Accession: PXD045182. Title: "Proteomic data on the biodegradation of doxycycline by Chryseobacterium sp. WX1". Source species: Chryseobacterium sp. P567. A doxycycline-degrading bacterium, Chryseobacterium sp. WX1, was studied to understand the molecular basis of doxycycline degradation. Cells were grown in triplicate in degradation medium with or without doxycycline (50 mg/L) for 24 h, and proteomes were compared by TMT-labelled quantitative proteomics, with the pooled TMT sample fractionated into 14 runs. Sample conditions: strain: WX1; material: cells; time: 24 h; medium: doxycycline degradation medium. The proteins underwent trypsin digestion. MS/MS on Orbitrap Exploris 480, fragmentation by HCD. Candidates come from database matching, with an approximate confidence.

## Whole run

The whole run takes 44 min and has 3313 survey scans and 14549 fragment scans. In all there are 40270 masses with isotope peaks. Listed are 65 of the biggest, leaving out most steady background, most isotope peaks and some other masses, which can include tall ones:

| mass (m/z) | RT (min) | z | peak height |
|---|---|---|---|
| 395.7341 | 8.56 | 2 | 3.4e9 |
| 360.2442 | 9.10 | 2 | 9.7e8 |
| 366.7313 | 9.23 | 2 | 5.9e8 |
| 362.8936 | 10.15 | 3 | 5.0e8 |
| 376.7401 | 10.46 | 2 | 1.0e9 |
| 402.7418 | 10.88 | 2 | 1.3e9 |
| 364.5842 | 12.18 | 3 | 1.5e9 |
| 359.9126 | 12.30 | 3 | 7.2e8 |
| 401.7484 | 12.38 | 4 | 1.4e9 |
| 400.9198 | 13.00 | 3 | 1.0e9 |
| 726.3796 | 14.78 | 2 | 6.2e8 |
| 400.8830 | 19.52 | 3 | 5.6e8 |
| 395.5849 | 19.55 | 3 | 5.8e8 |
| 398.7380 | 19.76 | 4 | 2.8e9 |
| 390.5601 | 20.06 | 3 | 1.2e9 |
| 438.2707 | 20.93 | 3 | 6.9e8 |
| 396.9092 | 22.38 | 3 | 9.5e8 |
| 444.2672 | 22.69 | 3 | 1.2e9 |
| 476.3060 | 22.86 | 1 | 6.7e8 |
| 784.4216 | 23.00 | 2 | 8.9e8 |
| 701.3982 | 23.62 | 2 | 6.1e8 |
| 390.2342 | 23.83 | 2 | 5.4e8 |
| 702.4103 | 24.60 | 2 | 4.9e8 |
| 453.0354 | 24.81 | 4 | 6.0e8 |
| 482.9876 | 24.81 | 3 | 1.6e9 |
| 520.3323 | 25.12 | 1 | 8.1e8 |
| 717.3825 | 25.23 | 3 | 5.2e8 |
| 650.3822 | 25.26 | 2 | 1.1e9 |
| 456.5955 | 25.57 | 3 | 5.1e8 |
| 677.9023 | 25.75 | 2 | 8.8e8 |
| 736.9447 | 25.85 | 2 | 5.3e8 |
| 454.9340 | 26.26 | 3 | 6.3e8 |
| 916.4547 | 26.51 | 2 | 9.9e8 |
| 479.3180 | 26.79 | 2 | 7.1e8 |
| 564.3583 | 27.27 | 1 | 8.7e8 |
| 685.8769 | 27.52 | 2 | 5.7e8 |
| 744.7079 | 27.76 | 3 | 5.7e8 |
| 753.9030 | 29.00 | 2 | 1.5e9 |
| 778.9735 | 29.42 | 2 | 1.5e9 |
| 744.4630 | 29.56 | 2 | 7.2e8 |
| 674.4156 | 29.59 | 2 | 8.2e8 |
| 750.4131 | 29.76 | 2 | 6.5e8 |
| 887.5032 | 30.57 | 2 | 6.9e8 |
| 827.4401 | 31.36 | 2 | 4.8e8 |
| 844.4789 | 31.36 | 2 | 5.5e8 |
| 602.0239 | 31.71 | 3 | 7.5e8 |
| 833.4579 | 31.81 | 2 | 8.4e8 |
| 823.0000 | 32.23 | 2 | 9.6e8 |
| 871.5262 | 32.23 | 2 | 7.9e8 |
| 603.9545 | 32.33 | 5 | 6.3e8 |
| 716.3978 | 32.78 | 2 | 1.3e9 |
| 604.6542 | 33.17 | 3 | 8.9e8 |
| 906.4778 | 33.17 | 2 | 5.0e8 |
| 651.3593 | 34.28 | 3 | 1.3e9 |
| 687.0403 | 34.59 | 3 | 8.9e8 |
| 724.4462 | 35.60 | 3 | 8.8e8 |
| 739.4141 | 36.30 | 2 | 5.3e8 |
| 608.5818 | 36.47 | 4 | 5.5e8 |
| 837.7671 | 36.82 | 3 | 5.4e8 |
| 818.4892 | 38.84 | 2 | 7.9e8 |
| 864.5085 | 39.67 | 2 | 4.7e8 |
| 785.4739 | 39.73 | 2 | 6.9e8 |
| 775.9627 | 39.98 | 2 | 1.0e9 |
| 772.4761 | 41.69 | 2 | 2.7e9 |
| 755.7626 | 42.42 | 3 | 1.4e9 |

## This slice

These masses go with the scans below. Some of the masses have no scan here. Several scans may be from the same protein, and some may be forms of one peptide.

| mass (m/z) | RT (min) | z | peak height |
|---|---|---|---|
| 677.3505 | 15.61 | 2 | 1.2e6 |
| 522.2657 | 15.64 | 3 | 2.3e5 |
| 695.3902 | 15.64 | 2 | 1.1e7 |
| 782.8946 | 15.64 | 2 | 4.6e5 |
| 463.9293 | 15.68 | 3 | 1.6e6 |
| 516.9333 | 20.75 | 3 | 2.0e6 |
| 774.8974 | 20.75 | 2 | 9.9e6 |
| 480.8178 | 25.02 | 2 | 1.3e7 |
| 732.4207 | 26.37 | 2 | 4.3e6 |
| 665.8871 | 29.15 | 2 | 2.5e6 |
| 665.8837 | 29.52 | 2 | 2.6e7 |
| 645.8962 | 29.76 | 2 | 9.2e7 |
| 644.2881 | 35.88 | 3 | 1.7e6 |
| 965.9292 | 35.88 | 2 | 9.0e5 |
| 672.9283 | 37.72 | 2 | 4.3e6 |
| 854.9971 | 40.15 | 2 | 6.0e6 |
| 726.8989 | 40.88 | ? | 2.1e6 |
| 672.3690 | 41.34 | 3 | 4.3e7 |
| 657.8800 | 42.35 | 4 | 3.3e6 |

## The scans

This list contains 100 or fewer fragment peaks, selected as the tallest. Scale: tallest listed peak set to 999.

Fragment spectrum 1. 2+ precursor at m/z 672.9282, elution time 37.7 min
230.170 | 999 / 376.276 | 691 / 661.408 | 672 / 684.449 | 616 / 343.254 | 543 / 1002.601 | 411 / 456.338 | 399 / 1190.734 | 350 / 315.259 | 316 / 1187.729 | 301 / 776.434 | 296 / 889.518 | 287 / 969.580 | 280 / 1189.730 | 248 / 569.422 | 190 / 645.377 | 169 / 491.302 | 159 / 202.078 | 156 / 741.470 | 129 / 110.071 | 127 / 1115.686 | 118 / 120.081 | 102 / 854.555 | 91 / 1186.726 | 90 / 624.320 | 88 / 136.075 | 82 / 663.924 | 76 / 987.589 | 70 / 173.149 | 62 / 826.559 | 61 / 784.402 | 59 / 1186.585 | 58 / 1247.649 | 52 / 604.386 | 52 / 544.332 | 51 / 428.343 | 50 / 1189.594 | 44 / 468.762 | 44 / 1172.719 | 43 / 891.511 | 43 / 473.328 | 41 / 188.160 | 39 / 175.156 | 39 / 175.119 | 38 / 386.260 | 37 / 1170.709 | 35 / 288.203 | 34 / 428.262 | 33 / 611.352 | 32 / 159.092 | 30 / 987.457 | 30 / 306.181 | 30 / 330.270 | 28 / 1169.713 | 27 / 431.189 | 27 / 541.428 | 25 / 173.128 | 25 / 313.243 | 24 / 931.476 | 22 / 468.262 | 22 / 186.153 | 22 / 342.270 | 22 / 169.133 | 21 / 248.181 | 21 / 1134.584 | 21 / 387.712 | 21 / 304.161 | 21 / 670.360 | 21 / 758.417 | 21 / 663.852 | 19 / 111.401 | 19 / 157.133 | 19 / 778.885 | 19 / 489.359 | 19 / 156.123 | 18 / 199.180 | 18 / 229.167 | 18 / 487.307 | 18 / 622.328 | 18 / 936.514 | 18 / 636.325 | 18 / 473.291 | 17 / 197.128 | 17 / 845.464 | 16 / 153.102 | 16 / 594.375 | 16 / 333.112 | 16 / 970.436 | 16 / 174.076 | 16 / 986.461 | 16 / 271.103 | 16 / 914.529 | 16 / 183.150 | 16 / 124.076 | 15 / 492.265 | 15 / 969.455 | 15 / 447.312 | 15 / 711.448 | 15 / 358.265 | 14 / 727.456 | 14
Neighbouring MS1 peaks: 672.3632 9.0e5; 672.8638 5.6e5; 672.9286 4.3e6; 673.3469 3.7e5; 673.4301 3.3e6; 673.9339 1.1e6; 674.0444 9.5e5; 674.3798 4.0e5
Proposed peptide: [+229.1629]-ILLN[+0.9840]GIDK[+229.1629]
Match probability: 50%
Close rivals: [+229.1629]-LLLN[+0.9840]GIDK[+229.1629] (confidence 50%)
From: DUF4197 family protein (EU348_03045, A0A411DIJ7, Chryseobacterium indologenes)
Ion assignments for the leading candidate: 230.170 is tag ion, 315.259 is a1, 343.254 is b1, 358.265 is y1-H2O, 376.276 is y1, 428.343 is a2, 456.338 is b2, 473.291 is y2-H2O, 491.302 is y2, 541.428 is a3, 569.422 is b3, 604.386 is y3, 661.408 is y4, 663.924 is p-H2O²⁺, 684.449 is b4, 741.470 is b5, 758.417 is y5-H2O, 776.434 is y5, 826.559 is a6, 854.555 is b6, 889.518 is y6, 969.580 is b7, 1002.601 is y7

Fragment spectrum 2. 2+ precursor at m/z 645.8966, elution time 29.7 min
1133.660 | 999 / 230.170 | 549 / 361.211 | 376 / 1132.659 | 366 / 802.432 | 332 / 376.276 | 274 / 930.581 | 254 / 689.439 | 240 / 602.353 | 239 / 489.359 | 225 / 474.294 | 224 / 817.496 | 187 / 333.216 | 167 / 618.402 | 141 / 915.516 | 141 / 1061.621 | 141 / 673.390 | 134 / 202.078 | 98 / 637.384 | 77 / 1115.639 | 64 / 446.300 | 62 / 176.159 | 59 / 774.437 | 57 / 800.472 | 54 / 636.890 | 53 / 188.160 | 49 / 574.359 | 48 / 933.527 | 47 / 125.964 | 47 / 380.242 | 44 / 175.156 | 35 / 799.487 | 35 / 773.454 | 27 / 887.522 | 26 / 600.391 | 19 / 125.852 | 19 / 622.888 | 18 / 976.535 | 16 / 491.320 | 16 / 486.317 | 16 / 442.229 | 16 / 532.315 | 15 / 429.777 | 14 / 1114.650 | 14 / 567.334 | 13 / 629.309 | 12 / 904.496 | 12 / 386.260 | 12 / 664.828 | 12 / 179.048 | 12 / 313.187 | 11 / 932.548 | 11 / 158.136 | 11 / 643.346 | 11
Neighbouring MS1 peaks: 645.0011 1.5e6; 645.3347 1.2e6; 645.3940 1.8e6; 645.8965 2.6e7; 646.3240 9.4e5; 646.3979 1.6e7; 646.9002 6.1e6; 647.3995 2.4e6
Proposed peptide: [+229.1629]-MIQAEIK[+229.1629]
Match probability: 50%
Close rivals: [+229.1629]-MLQAEIK[+229.1629] (confidence 50%)
From: Peptidase (AOB46_16595, A0A0N0ZUG8, Chryseobacterium indologenes)
Ion assignments for the leading candidate: 230.170 is tag ion, 313.187 is IQA internal, 333.216 is a1, 361.211 is b1, 376.276 is y1, 442.229 is IQAE internal, 446.300 is a2, 474.294 is b2, 489.359 is y2, 574.359 is a3, 600.391 is y3-H2O, 602.353 is b3, 618.402 is y3, 636.890 is p-H2O²⁺, 637.384 is p-NH3²⁺, 673.390 is b4, 689.439 is y4, 774.437 is a5, 799.487 is y5-H2O, 800.472 is y5-NH3, 802.432 is b5, 817.496 is y5, 887.522 is a6, 915.516 is b6, 930.581 is y6

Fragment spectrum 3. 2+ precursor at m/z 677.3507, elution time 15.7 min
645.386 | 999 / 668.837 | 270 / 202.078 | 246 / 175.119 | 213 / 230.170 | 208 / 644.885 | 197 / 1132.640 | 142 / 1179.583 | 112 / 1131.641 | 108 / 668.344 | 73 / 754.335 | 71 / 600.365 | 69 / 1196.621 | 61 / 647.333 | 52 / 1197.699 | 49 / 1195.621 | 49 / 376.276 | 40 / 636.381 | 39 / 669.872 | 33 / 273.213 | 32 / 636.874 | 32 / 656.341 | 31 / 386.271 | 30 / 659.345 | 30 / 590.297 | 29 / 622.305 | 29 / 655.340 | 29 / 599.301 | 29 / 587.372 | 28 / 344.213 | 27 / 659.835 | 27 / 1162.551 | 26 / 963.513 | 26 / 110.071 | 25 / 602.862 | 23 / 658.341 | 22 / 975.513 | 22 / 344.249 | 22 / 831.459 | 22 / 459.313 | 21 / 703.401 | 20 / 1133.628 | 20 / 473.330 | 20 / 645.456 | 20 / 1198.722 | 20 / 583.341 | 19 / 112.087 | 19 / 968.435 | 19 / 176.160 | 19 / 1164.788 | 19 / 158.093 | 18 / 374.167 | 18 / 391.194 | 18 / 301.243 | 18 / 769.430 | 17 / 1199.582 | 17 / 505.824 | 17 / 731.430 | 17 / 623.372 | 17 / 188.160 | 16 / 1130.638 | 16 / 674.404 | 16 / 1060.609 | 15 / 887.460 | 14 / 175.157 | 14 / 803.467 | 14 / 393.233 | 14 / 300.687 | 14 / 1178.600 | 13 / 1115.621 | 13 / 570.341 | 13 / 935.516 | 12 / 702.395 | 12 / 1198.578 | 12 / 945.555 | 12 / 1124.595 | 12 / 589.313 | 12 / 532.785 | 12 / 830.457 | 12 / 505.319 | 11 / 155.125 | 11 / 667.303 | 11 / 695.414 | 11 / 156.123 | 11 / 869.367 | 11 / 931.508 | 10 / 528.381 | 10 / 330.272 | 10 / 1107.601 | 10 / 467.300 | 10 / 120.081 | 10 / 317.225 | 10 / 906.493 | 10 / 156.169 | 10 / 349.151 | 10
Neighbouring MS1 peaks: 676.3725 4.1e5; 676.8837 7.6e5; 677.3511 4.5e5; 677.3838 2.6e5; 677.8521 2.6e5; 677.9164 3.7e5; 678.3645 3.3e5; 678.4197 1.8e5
Proposed peptide: [+229.1629]-RVDSFETDR
Match probability: 90%
From: Rho-GAP domain-containing protein (EU348_14700, A0A411DPR1, Chryseobacterium indologenes)
Ion assignments: 112.087 is immonium R-NH3, 120.081 is immonium F, 158.093 is y1-NH3, 175.119 is y1, 230.170 is tag ion, 374.167 is y3-NH3, 386.271 is b1, 391.194 is y3, 532.785 is b7²⁺, 583.341 is b3-NH3, 590.297 is b8²⁺, 600.365 is b3, 667.303 is y5, 668.344 is p-H2O²⁺, 668.837 is p-NH3²⁺, 754.335 is y6, 869.367 is y7, 935.516 is a6, 963.513 is b6, 968.435 is y8, 1162.551 is b8-NH3, 1179.583 is b8

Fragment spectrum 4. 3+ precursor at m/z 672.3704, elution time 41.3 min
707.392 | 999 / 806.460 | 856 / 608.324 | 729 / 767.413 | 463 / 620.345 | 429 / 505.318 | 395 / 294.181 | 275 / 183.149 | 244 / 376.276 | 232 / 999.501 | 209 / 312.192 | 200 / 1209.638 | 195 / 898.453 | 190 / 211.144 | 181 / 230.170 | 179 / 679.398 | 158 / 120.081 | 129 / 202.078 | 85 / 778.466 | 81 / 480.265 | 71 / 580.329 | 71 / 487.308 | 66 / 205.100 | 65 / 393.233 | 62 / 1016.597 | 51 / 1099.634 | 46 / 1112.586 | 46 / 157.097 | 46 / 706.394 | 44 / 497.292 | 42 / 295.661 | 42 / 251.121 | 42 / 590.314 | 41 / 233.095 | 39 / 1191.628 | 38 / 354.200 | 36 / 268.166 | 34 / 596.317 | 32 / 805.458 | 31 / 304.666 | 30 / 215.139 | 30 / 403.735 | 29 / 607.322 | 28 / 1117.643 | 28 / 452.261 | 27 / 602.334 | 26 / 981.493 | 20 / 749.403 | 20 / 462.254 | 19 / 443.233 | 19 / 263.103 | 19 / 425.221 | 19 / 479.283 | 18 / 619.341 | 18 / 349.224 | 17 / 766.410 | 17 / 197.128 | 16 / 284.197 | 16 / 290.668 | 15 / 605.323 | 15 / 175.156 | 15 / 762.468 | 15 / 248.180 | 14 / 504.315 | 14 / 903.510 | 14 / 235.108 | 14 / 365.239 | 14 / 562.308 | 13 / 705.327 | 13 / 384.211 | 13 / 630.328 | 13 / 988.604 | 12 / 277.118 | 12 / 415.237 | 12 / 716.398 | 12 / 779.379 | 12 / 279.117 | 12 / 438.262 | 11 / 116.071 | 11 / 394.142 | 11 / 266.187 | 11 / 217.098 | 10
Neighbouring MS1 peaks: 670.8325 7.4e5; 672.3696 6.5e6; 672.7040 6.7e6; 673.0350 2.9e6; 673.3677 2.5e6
Proposed peptide: [+229.1629]-YSQVVPLTMFDEK[+229.1629]
Match probability: 99%
From: Fumarate hydratase class I (AOB46_09875, A0A0N0ZW58, Chryseobacterium indologenes)
Ion assignments: 120.081 is immonium F, 183.149 is PL-CO internal, 197.128 is VP internal, 205.100 is TM-CO internal, 211.144 is PL internal, 215.139 is LT internal, 230.170 is tag ion, 233.095 is TM internal, 235.108 is FD-CO internal, 251.121 is MF-CO internal, 263.103 is FD internal, 279.117 is MF internal, 294.181 is PLT-H2O internal, 312.192 is PLT internal, 365.239 is a1, 376.276 is y1, 384.211 is y4²⁺, 393.233 is b1, 394.142 is MFD internal, 443.233 is PLTM internal, 462.254 is b2-H2O, 480.265 is b2, 487.308 is y2-H2O, 505.318 is y2, 580.329 is a3, 590.314 is b3-H2O, 596.317 is y8-H2O²⁺, 602.334 is y3-H2O, 605.323 is y8²⁺, 608.324 is b3, 620.345 is y3, 679.398 is a4, 705.327 is PLTMFD internal, 707.392 is b4, 749.403 is y4-H2O, 767.413 is y4, 778.466 is a5, 806.460 is b5, 898.453 is y5, 903.510 is b6, 981.493 is y6-H2O, 988.604 is a7, 999.501 is y6, 1016.597 is b7, 1099.634 is b8-H2O, 1112.586 is y7, 1117.643 is b8, 1191.628 is y8-H2O, 1209.638 is y8

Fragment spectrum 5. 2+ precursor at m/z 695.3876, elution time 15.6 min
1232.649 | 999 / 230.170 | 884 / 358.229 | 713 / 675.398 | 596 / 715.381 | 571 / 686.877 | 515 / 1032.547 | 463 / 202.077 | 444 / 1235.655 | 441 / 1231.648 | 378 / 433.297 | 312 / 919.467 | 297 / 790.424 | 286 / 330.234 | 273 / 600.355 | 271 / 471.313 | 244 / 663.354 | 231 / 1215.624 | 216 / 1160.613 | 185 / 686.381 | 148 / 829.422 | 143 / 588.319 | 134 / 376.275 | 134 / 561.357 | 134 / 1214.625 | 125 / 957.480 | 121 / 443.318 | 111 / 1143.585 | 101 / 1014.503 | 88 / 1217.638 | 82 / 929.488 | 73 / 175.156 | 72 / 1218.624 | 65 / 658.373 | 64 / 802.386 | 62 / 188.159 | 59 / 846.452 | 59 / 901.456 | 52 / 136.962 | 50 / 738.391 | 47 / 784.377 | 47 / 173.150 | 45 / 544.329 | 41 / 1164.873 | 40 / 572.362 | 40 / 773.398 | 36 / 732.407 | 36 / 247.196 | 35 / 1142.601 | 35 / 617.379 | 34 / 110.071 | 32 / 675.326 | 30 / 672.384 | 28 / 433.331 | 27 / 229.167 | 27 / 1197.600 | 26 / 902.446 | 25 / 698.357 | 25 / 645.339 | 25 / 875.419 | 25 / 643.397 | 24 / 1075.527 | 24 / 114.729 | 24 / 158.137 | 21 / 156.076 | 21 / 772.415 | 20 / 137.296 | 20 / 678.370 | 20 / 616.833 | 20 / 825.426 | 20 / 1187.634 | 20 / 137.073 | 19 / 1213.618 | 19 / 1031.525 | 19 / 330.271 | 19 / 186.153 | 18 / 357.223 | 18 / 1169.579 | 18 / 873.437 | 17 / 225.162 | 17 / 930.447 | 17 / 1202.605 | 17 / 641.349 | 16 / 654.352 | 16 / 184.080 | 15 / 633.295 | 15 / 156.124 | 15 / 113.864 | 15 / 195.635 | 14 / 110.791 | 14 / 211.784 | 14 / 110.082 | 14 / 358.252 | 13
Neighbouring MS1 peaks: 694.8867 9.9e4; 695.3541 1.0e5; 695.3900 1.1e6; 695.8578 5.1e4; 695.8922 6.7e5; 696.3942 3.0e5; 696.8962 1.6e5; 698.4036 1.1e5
Proposed peptide: [+229.1629]-QIEDNQGK[+229.1629]
Match probability: 99%
From: DUF1599 domain-containing protein (EG352_21685, A0AAD1DY31, Chryseobacterium indologenes)
Ion assignments: 230.170 is tag ion, 330.234 is a1, 358.229 is b1, 376.275 is y1, 433.297 is y2, 443.318 is a2, 471.313 is b2, 544.329 is y3-NH3, 561.357 is y3, 572.362 is a3, 600.355 is b3, 658.373 is y4-NH3, 675.398 is y4, 686.381 is p-H2O²⁺, 686.877 is p-NH3²⁺, 698.357 is b4-NH3, 715.381 is b4, 772.415 is y5-H2O, 773.398 is y5-NH3, 790.424 is y5, 829.422 is b5, 901.456 is y6-H2O, 902.446 is y6-NH3, 919.467 is y6, 929.488 is a6, 957.480 is b6, 1014.503 is b7, 1032.547 is y7

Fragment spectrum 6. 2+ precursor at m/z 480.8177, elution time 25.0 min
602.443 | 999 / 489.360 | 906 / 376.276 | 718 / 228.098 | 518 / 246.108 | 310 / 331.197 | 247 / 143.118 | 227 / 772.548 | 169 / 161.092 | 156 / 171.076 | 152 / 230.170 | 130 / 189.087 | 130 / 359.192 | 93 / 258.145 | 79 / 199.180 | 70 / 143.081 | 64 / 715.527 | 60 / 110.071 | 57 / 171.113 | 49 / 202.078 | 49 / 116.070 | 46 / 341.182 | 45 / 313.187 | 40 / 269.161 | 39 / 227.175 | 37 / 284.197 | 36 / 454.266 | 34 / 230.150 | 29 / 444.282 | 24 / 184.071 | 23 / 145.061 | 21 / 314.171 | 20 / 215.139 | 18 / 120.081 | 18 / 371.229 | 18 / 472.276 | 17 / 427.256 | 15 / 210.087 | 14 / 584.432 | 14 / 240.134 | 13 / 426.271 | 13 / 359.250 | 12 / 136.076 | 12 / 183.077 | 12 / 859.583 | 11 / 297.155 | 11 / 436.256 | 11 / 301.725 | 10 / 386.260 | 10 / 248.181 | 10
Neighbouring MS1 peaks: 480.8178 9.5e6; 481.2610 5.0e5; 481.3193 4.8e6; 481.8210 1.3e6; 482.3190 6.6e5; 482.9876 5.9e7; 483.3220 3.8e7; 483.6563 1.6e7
Proposed peptide: TSGILLK[+229.1629]
Match probability: 99%
From: Ribosomal RNA small subunit methyltransferase I (rsmI, A0A1Z3W690, Chryseobacterium indologenes)
Ion assignments: 143.118 is GI-CO internal, 145.061 is SG internal, 161.092 is a2, 171.076 is b2-H2O, 171.113 is GI internal, 189.087 is b2, 199.180 is IL-CO internal, 227.175 is IL internal, 228.098 is b3-H2O, 230.170 is tag ion, 240.134 is SGI-H2O internal, 246.108 is b3, 258.145 is SGI internal, 284.197 is GIL internal, 331.197 is a4, 341.182 is b4-H2O, 359.192 is b4, 359.250 is y1-NH3, 371.229 is SGIL internal, 376.276 is y1, 444.282 is a5, 454.266 is b5-H2O, 472.276 is b5, 489.360 is y2, 584.432 is y3-H2O, 602.443 is y3, 715.527 is y4, 772.548 is y5, 859.583 is y6

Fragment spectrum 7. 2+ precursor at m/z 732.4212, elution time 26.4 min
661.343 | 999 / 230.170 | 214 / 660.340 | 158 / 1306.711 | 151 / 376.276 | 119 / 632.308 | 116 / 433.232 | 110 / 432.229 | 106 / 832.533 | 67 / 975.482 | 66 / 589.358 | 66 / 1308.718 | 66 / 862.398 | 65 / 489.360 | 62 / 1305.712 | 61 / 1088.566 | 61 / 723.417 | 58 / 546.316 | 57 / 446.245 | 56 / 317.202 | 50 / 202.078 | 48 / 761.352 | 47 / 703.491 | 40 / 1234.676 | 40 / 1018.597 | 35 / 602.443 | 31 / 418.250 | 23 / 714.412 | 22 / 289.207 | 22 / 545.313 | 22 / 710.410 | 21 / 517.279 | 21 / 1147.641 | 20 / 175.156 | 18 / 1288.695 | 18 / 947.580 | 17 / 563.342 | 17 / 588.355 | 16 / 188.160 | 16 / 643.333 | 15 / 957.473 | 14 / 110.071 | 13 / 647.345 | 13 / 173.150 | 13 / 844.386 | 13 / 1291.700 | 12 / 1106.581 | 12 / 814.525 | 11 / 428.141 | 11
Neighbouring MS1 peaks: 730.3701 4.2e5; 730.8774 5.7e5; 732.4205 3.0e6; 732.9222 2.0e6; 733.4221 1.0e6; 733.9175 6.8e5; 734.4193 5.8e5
Proposed peptide: [+229.1629]-SEADETLLK[+229.1629]
Match probability: 99%
From: Rho-GAP domain-containing protein (EU348_14700, A0A411DPR1, Chryseobacterium indologenes)
Ion assignments: 230.170 is tag ion, 289.207 is a1, 317.202 is b1, 376.276 is y1, 418.250 is a2, 446.245 is b2, 489.360 is y2, 517.279 is b3, 602.443 is y3, 632.308 is b4, 703.491 is y4, 723.417 is p-H2O²⁺, 761.352 is b5, 814.525 is y5-H2O, 832.533 is y5, 844.386 is b6-H2O, 862.398 is b6, 957.473 is b7-H2O, 975.482 is b7, 1018.597 is y7, 1088.566 is b8, 1147.641 is y8

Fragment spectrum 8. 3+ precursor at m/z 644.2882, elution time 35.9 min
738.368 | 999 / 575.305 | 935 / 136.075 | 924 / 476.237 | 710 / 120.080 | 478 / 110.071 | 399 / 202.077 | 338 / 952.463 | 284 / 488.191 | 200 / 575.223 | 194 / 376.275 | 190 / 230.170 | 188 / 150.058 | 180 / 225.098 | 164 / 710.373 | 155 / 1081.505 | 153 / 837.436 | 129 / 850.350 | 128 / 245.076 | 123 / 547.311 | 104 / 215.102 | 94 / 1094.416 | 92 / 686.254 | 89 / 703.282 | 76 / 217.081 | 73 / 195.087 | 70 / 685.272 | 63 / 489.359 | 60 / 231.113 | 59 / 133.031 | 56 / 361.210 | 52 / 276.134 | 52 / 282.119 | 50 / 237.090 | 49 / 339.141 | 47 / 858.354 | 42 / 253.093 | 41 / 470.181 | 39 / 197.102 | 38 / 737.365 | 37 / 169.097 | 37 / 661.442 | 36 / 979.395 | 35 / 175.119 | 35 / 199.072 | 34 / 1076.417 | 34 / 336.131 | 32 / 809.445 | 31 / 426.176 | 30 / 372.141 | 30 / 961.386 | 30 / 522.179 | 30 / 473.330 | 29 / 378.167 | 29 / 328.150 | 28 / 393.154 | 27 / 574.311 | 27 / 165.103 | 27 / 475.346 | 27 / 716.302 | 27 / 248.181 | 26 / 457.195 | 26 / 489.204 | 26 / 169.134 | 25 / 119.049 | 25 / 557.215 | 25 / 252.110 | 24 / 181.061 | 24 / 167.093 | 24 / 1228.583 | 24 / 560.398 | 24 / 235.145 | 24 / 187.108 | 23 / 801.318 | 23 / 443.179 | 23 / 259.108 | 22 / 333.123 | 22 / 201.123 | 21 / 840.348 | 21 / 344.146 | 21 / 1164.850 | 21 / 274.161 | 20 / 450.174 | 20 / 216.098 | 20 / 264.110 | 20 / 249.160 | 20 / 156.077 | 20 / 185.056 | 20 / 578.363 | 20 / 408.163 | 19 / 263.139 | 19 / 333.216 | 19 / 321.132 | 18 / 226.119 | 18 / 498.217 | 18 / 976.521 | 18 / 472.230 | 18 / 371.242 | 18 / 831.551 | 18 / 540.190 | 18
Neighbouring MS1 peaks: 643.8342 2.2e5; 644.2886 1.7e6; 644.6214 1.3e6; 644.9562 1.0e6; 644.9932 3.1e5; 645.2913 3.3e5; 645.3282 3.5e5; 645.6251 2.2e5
Proposed peptide: [+229.1629]-MDVYVDEFQSHGGSM
Match probability: 99%
From: Fumarate hydratase class I (AOB46_09875, A0A0N0ZW58, Chryseobacterium indologenes)
Ion assignments: 110.071 is immonium H, 120.080 is immonium F, 136.075 is immonium Y, 150.058 is y1, 167.093 is HG-CO internal, 187.108 is DV-CO internal, 195.087 is HG internal, 197.102 is SH-CO internal, 215.102 is DV internal, 216.098 is QS internal, 217.081 is DE-CO internal, 225.098 is SH internal, 230.170 is tag ion, 235.145 is VY-CO internal, 237.090 is y2, 245.076 is DE internal, 252.110 is HGG internal, 263.139 is VY internal, 264.110 is SHG-H2O internal, 276.134 is FQ internal, 282.119 is SHG internal, 333.123 is y4-H2O, 333.216 is a1, 339.141 is SHGG internal, 344.146 is VDE internal, 361.210 is b1, 378.167 is DVY internal, 470.181 is y5-H2O, 476.237 is b2, 488.191 is y5, 547.311 is a3, 557.215 is y6-H2O, 575.223 is y6, 575.305 is b3, 685.272 is y7-H2O, 686.254 is y7-NH3, 703.282 is y7, 710.373 is a4, 738.368 is b4, 809.445 is a5, 837.436 is b5, 850.350 is y8, 952.463 is b6, 961.386 is y9-H2O, 979.395 is y9, 1076.417 is y10-H2O, 1081.505 is b7, 1094.416 is y10, 1228.583 is b8

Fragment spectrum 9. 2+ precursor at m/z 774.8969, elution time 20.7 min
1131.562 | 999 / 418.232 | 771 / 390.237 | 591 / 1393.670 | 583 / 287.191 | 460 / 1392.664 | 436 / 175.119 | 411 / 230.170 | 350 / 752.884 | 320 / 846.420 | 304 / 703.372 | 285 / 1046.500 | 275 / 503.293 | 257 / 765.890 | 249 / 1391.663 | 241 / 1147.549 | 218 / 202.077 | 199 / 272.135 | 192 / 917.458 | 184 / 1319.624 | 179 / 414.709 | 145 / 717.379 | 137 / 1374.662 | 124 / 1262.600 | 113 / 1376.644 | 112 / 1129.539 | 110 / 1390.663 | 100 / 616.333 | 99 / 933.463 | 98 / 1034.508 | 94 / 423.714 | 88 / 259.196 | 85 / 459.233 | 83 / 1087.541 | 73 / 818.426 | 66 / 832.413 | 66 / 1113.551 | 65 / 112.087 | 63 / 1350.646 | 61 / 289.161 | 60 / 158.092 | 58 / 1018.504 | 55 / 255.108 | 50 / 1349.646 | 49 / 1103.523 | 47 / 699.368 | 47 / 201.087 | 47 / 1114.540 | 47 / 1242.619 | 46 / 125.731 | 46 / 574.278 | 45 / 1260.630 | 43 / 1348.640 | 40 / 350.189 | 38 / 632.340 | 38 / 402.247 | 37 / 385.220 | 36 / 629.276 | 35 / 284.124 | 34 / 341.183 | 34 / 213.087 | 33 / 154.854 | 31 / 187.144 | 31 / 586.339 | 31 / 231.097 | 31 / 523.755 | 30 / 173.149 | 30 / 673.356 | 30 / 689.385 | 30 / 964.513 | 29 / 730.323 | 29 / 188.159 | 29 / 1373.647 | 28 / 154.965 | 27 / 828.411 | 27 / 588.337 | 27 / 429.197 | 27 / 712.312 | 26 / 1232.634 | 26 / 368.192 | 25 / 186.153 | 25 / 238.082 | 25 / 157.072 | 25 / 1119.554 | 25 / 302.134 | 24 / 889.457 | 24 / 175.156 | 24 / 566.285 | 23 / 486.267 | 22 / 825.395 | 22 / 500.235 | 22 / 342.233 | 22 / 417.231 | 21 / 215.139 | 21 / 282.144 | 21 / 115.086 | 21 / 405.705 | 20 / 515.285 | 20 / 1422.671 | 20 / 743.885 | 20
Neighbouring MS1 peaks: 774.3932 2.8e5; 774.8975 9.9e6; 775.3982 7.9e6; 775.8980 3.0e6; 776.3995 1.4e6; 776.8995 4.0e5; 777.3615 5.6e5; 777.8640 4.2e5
Proposed peptide: [+229.1629]-GMPTTEAETINR
Match probability: 99%
From: Alpha/beta hydrolase (EU348_11035, A0A411DMU1, Chryseobacterium indologenes)
Ion assignments: 112.087 is immonium R-NH3, 158.092 is y1-NH3, 175.119 is y1, 187.144 is TI-CO internal, 201.087 is EA internal, 213.087 is TE-H2O internal, 215.139 is TI internal, 230.170 is tag ion, 231.097 is TE internal, 259.196 is a1, 272.135 is y2-NH3, 284.124 is TEA-H2O internal, 287.191 is b1, 289.161 is y2, 302.134 is TEA internal, 385.220 is y3-NH3, 390.237 is a2, 402.247 is y3, 418.232 is b2, 429.197 is PTTE internal, 486.267 is y4-NH3, 500.235 is PTTEA internal, 503.293 is y4, 515.285 is b3, 566.285 is y10²⁺, 588.337 is a4, 616.333 is b4, 629.276 is PTTEAE internal, 632.340 is y5, 689.385 is a5, 699.368 is b5-H2O, 703.372 is y6, 717.379 is b5, 765.890 is p-H2O²⁺, 818.426 is a6, 828.411 is b6-H2O, 832.413 is y7, 846.420 is b6, 917.458 is b7, 933.463 is y8, 1018.504 is a8, 1034.508 is y9, 1046.500 is b8, 1113.551 is y10-H2O, 1114.540 is y10-NH3, 1119.554 is a9, 1129.539 is b9-H2O, 1131.562 is y10, 1147.549 is b9, 1232.634 is a10, 1242.619 is b10-H2O, 1260.630 is b10, 1262.600 is y11, 1374.662 is b11

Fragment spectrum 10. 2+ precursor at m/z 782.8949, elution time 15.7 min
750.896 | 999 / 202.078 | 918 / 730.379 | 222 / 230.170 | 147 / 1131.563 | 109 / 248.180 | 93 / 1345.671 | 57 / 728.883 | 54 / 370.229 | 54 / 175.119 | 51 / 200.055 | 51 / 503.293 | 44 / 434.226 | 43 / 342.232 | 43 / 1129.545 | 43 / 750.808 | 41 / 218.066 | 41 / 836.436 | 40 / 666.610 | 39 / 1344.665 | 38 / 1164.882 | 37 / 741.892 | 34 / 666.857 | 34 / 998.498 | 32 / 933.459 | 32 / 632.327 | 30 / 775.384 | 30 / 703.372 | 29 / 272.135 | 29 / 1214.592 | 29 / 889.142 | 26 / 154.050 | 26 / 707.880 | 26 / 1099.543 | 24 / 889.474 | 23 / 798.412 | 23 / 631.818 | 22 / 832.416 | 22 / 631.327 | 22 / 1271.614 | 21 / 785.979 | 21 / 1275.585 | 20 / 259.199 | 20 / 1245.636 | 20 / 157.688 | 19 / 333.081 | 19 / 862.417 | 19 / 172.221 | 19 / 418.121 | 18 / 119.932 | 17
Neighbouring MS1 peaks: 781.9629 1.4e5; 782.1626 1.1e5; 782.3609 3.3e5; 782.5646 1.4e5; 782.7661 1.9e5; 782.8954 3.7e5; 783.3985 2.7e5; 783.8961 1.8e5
Relative to scan 9, this peptide measures about 16.00 Da heavier. Recurring here: scan 9's y1, y4, y6, y7 and y10. Moved by the same mass: scan 9's b2 to 434.226, b4 to 632.327, b6 to 862.417, b7 to 933.459.
Proposed peptide: [+229.1629]-GM[+15.9949]PTTEAETINR
Match probability: 90%
From: Alpha/beta hydrolase (EU348_11035, A0A411DMU1, Chryseobacterium indologenes)
Ion assignments: 175.119 is y1, 230.170 is tag ion, 259.199 is a1, 272.135 is y2-NH3, 370.229 is b2-CH4SO, 434.226 is b2, 503.293 is y4, 632.327 is b4, 703.372 is y6, 750.896 is p-CH4SO²⁺, 832.416 is y7, 862.417 is b6, 933.459 is b7, 998.498 is b8-CH4SO, 1099.543 is b9-CH4SO, 1131.563 is y10

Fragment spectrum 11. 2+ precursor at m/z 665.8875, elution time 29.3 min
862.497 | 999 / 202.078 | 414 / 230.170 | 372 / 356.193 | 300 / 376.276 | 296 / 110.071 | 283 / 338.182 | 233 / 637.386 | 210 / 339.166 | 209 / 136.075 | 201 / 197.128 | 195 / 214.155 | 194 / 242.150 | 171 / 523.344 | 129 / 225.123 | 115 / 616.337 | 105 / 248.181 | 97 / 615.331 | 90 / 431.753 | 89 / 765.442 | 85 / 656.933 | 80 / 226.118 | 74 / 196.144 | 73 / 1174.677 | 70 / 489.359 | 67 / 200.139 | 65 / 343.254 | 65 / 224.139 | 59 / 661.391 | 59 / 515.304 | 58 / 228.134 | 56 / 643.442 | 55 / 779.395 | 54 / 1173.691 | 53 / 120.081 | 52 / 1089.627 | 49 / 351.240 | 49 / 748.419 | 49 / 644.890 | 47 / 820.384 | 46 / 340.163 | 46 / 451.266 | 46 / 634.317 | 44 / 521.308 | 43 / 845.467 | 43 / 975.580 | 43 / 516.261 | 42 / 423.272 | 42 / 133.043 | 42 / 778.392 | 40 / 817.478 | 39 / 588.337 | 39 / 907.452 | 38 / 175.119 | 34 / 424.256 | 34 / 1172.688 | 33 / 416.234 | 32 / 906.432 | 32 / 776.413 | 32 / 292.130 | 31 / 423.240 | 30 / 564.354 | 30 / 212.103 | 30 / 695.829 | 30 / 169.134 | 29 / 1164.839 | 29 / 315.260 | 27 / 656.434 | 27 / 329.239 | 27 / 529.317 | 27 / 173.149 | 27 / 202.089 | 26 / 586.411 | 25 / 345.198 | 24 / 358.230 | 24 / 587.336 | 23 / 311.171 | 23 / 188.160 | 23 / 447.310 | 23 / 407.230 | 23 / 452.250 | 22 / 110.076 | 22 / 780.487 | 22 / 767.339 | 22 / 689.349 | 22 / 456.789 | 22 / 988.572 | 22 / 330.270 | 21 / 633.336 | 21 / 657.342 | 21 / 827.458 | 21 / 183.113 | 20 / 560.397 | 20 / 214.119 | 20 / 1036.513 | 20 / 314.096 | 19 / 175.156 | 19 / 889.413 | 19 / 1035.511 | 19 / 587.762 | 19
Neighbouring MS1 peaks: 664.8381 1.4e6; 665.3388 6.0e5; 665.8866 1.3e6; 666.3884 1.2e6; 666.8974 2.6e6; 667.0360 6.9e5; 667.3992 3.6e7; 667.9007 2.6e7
Proposed peptide: QINIPQNFK[+229.1629]
Match probability: 99%
From: a variant or close relative of PspC domain-containing protein (EU348_03810, A0A411DIY0, Chryseobacterium indologenes)
Ion assignments: 120.081 is immonium F, 200.139 is IN-CO internal, 214.155 is a2, 224.139 is b2-H2O, 225.123 is b2-NH3, 226.118 is PQ internal, 228.134 is IN internal, 230.170 is tag ion, 242.150 is b2, 338.182 is b3-H2O, 339.166 is b3-NH3, 340.163 is PQN internal, 356.193 is b3, 376.276 is y1, 423.240 is y5-NH3²⁺, 431.753 is y5²⁺, 451.266 is b4-H2O, 452.250 is b4-NH3, 523.344 is y2, 637.386 is y3, 748.419 is y4-NH3, 765.442 is y4, 845.467 is y5-NH3, 862.497 is y5, 975.580 is y6, 1089.627 is y7

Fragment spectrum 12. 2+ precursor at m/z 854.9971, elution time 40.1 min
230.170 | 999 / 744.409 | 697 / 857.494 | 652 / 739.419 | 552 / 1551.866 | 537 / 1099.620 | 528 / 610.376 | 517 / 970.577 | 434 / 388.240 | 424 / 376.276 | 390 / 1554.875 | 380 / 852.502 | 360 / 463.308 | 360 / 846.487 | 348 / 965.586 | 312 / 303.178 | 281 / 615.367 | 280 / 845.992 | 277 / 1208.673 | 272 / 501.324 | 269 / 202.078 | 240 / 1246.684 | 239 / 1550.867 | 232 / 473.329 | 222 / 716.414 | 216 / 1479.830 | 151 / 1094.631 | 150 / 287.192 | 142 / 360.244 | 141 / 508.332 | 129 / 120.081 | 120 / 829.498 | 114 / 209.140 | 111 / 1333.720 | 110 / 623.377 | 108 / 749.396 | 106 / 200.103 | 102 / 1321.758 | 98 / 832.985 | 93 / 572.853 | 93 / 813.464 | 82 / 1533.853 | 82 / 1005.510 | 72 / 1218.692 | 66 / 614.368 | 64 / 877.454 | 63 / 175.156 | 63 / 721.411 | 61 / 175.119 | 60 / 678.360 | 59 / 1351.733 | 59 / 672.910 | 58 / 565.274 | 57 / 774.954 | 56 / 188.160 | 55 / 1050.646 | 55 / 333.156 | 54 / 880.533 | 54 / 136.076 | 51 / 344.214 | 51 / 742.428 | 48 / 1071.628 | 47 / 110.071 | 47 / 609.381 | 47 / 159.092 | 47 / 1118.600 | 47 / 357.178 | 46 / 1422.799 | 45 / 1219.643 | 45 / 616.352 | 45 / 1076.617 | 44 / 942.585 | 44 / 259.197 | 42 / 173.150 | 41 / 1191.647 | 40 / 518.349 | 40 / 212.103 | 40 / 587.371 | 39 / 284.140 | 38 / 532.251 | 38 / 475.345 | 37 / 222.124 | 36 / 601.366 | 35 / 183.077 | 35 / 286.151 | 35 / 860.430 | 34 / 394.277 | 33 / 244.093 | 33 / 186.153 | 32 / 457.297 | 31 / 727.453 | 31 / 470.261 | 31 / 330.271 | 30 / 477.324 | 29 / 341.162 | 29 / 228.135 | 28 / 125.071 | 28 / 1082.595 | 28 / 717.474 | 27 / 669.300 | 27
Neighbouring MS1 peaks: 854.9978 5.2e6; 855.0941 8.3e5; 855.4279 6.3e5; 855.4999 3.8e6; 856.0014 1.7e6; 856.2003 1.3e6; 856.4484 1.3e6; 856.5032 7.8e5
Proposed peptide: [+229.1629]-GTINELIEFSK[+229.1629]
Match probability: 99%
From: Ribosomal RNA small subunit methyltransferase I (rsmI, A0A1Z3W690, Chryseobacterium indologenes)
Ion assignments: 120.081 is immonium F, 228.135 is IN internal, 230.170 is tag ion, 244.093 is NE internal, 259.197 is a1, 287.192 is b1, 357.178 is INE internal, 360.244 is a2, 376.276 is y1, 388.240 is b2, 463.308 is y2, 470.261 is INEL internal, 473.329 is a3, 501.324 is b3, 587.371 is a4, 610.376 is y3, 615.367 is b4, 716.414 is a5, 721.411 is y4-H2O, 739.419 is y4, 744.409 is b5, 829.498 is a6, 845.992 is p-H2O²⁺, 846.487 is p-NH3²⁺, 852.502 is y5, 857.494 is b6, 942.585 is a7, 965.586 is y6, 970.577 is b7, 1071.628 is a8, 1076.617 is y7-H2O, 1082.595 is b8-NH3, 1094.631 is y7, 1099.620 is b8, 1191.647 is y8-NH3, 1208.673 is y8, 1218.692 is a9, 1246.684 is b9, 1321.758 is y9, 1333.720 is b10, 1422.799 is y10

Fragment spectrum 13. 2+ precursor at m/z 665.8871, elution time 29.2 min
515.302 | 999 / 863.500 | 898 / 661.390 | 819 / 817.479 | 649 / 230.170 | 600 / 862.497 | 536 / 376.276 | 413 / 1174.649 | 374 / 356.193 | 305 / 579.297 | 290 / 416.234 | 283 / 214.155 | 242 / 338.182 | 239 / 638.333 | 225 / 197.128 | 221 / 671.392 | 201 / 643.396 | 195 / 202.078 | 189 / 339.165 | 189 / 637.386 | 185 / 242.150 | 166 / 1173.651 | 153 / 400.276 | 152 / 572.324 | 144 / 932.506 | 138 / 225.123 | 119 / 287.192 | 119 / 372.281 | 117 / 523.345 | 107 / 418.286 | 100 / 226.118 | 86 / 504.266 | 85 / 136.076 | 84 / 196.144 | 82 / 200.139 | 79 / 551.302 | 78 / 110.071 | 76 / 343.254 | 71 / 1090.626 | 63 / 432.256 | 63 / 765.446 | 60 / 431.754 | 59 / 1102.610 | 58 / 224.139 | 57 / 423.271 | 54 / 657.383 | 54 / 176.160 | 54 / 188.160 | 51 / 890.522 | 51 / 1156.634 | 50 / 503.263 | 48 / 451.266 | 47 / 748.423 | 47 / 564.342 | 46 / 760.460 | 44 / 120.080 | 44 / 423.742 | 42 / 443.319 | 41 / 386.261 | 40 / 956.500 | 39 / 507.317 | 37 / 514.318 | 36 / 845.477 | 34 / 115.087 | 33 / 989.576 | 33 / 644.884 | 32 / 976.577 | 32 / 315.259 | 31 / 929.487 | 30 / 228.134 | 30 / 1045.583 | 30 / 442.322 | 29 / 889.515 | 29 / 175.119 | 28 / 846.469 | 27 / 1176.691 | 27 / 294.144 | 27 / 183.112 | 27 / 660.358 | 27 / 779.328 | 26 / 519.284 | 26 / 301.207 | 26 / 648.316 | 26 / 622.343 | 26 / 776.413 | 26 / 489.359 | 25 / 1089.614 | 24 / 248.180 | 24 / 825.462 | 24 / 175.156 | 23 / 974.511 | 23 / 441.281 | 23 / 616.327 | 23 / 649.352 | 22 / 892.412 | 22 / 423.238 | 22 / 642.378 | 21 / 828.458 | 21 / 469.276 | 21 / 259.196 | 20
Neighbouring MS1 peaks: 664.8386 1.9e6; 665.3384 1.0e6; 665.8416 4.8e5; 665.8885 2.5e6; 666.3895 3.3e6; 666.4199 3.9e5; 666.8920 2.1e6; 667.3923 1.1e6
Same precursor as scan 11 and at about the same time. The peaks in common include that scan's b2, b3, y1, y2, y3, y4, y5 and y5²⁺.
Proposed peptide: QINIPQNFK[+229.1629]
Match probability: 99%
From: a variant or close relative of PspC domain-containing protein (EU348_03810, A0A411DIY0, Chryseobacterium indologenes)
Ion assignments: 120.080 is immonium F, 214.155 is a2, 224.139 is b2-H2O, 225.123 is b2-NH3, 230.170 is tag ion, 242.150 is b2, 338.182 is b3-H2O, 339.165 is b3-NH3, 356.193 is b3, 376.276 is y1, 423.238 is y5-NH3²⁺, 431.754 is y5²⁺, 432.256 is y5²⁺ M+1, 441.281 is a4, 451.266 is b4-H2O, 469.276 is b4, 523.345 is y2, 637.386 is y3, 748.423 is y4-NH3, 765.446 is y4, 845.477 is y5-NH3, 862.497 is y5

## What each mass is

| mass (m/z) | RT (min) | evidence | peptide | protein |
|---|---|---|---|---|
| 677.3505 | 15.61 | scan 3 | [+229.1629]-RVDSFETDR | Rho-GAP domain-containing protein (A0A411DPR1) |
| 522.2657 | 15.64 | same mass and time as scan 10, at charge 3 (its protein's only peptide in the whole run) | [+229.1629]-GM[+15.9949]PTTEAETINR | Alpha/beta hydrolase (A0A411DMU1) (rests on one peptide) |
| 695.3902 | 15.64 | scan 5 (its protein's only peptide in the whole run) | [+229.1629]-QIEDNQGK[+229.1629] | DUF1599 domain-containing protein (A0AAD1DY31) (rests on one peptide) |
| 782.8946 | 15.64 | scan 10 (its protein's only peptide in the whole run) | [+229.1629]-GM[+15.9949]PTTEAETINR | Alpha/beta hydrolase (A0A411DMU1) (rests on one peptide) |
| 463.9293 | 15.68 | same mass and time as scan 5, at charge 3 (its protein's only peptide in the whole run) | [+229.1629]-QIEDNQGK[+229.1629] | DUF1599 domain-containing protein (A0AAD1DY31) (rests on one peptide) |
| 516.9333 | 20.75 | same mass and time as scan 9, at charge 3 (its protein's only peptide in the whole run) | [+229.1629]-GMPTTEAETINR | Alpha/beta hydrolase (A0A411DMU1) (rests on one peptide) |
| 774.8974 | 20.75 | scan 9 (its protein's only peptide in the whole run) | [+229.1629]-GMPTTEAETINR | Alpha/beta hydrolase (A0A411DMU1) (rests on one peptide) |
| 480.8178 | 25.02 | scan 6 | TSGILLK[+229.1629] | rsmI |
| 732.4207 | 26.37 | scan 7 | [+229.1629]-SEADETLLK[+229.1629] | Rho-GAP domain-containing protein (A0A411DPR1) |
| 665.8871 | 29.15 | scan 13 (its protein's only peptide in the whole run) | QINIPQNFK[+229.1629] | a variant or close relative of PspC domain-containing protein (A0A411DIY0) (rests on one peptide) |
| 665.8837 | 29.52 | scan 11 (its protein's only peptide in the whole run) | QINIPQNFK[+229.1629] | a variant or close relative of PspC domain-containing protein (A0A411DIY0) (rests on one peptide) |
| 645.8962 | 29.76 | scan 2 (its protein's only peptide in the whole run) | [+229.1629]-MIQAEIK[+229.1629] (I or L uncertain) | Peptidase (A0A0N0ZUG8) (rests on one peptide) |
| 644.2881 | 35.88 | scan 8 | [+229.1629]-MDVYVDEFQSHGGSM | Fumarate hydratase class I (A0A0N0ZW58) |
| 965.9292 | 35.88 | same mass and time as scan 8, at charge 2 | [+229.1629]-MDVYVDEFQSHGGSM | Fumarate hydratase class I (A0A0N0ZW58) |
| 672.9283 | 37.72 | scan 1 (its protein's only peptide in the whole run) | [+229.1629]-ILLN[+0.9840]GIDK[+229.1629] (I or L uncertain) | DUF4197 family protein (A0A411DIJ7) (rests on one peptide) |
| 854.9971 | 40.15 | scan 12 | [+229.1629]-GTINELIEFSK[+229.1629] | rsmI |
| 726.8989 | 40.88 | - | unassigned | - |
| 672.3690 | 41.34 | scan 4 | [+229.1629]-YSQVVPLTMFDEK[+229.1629] | Fumarate hydratase class I (A0A0N0ZW58) |
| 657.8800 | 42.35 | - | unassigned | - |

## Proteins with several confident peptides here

- Scans 3 and 7: 2 peptides of Rho-GAP domain-containing protein (EU348_14700, A0A411DPR1, Chryseobacterium indologenes). These scans cover residues 103-111 and 155-163 of its 315 residues.
- Scans 4 and 8: 2 peptides of Fumarate hydratase class I (AOB46_09875, A0A0N0ZW58, Chryseobacterium indologenes). These scans cover residues 143-155 and 439-453 of its 535 residues.
- Scans 6 and 12: 2 peptides of Ribosomal RNA small subunit methyltransferase I (rsmI, A0A1Z3W690, Chryseobacterium indologenes). These scans cover residues 39-45 and 198-208 of its 224 residues.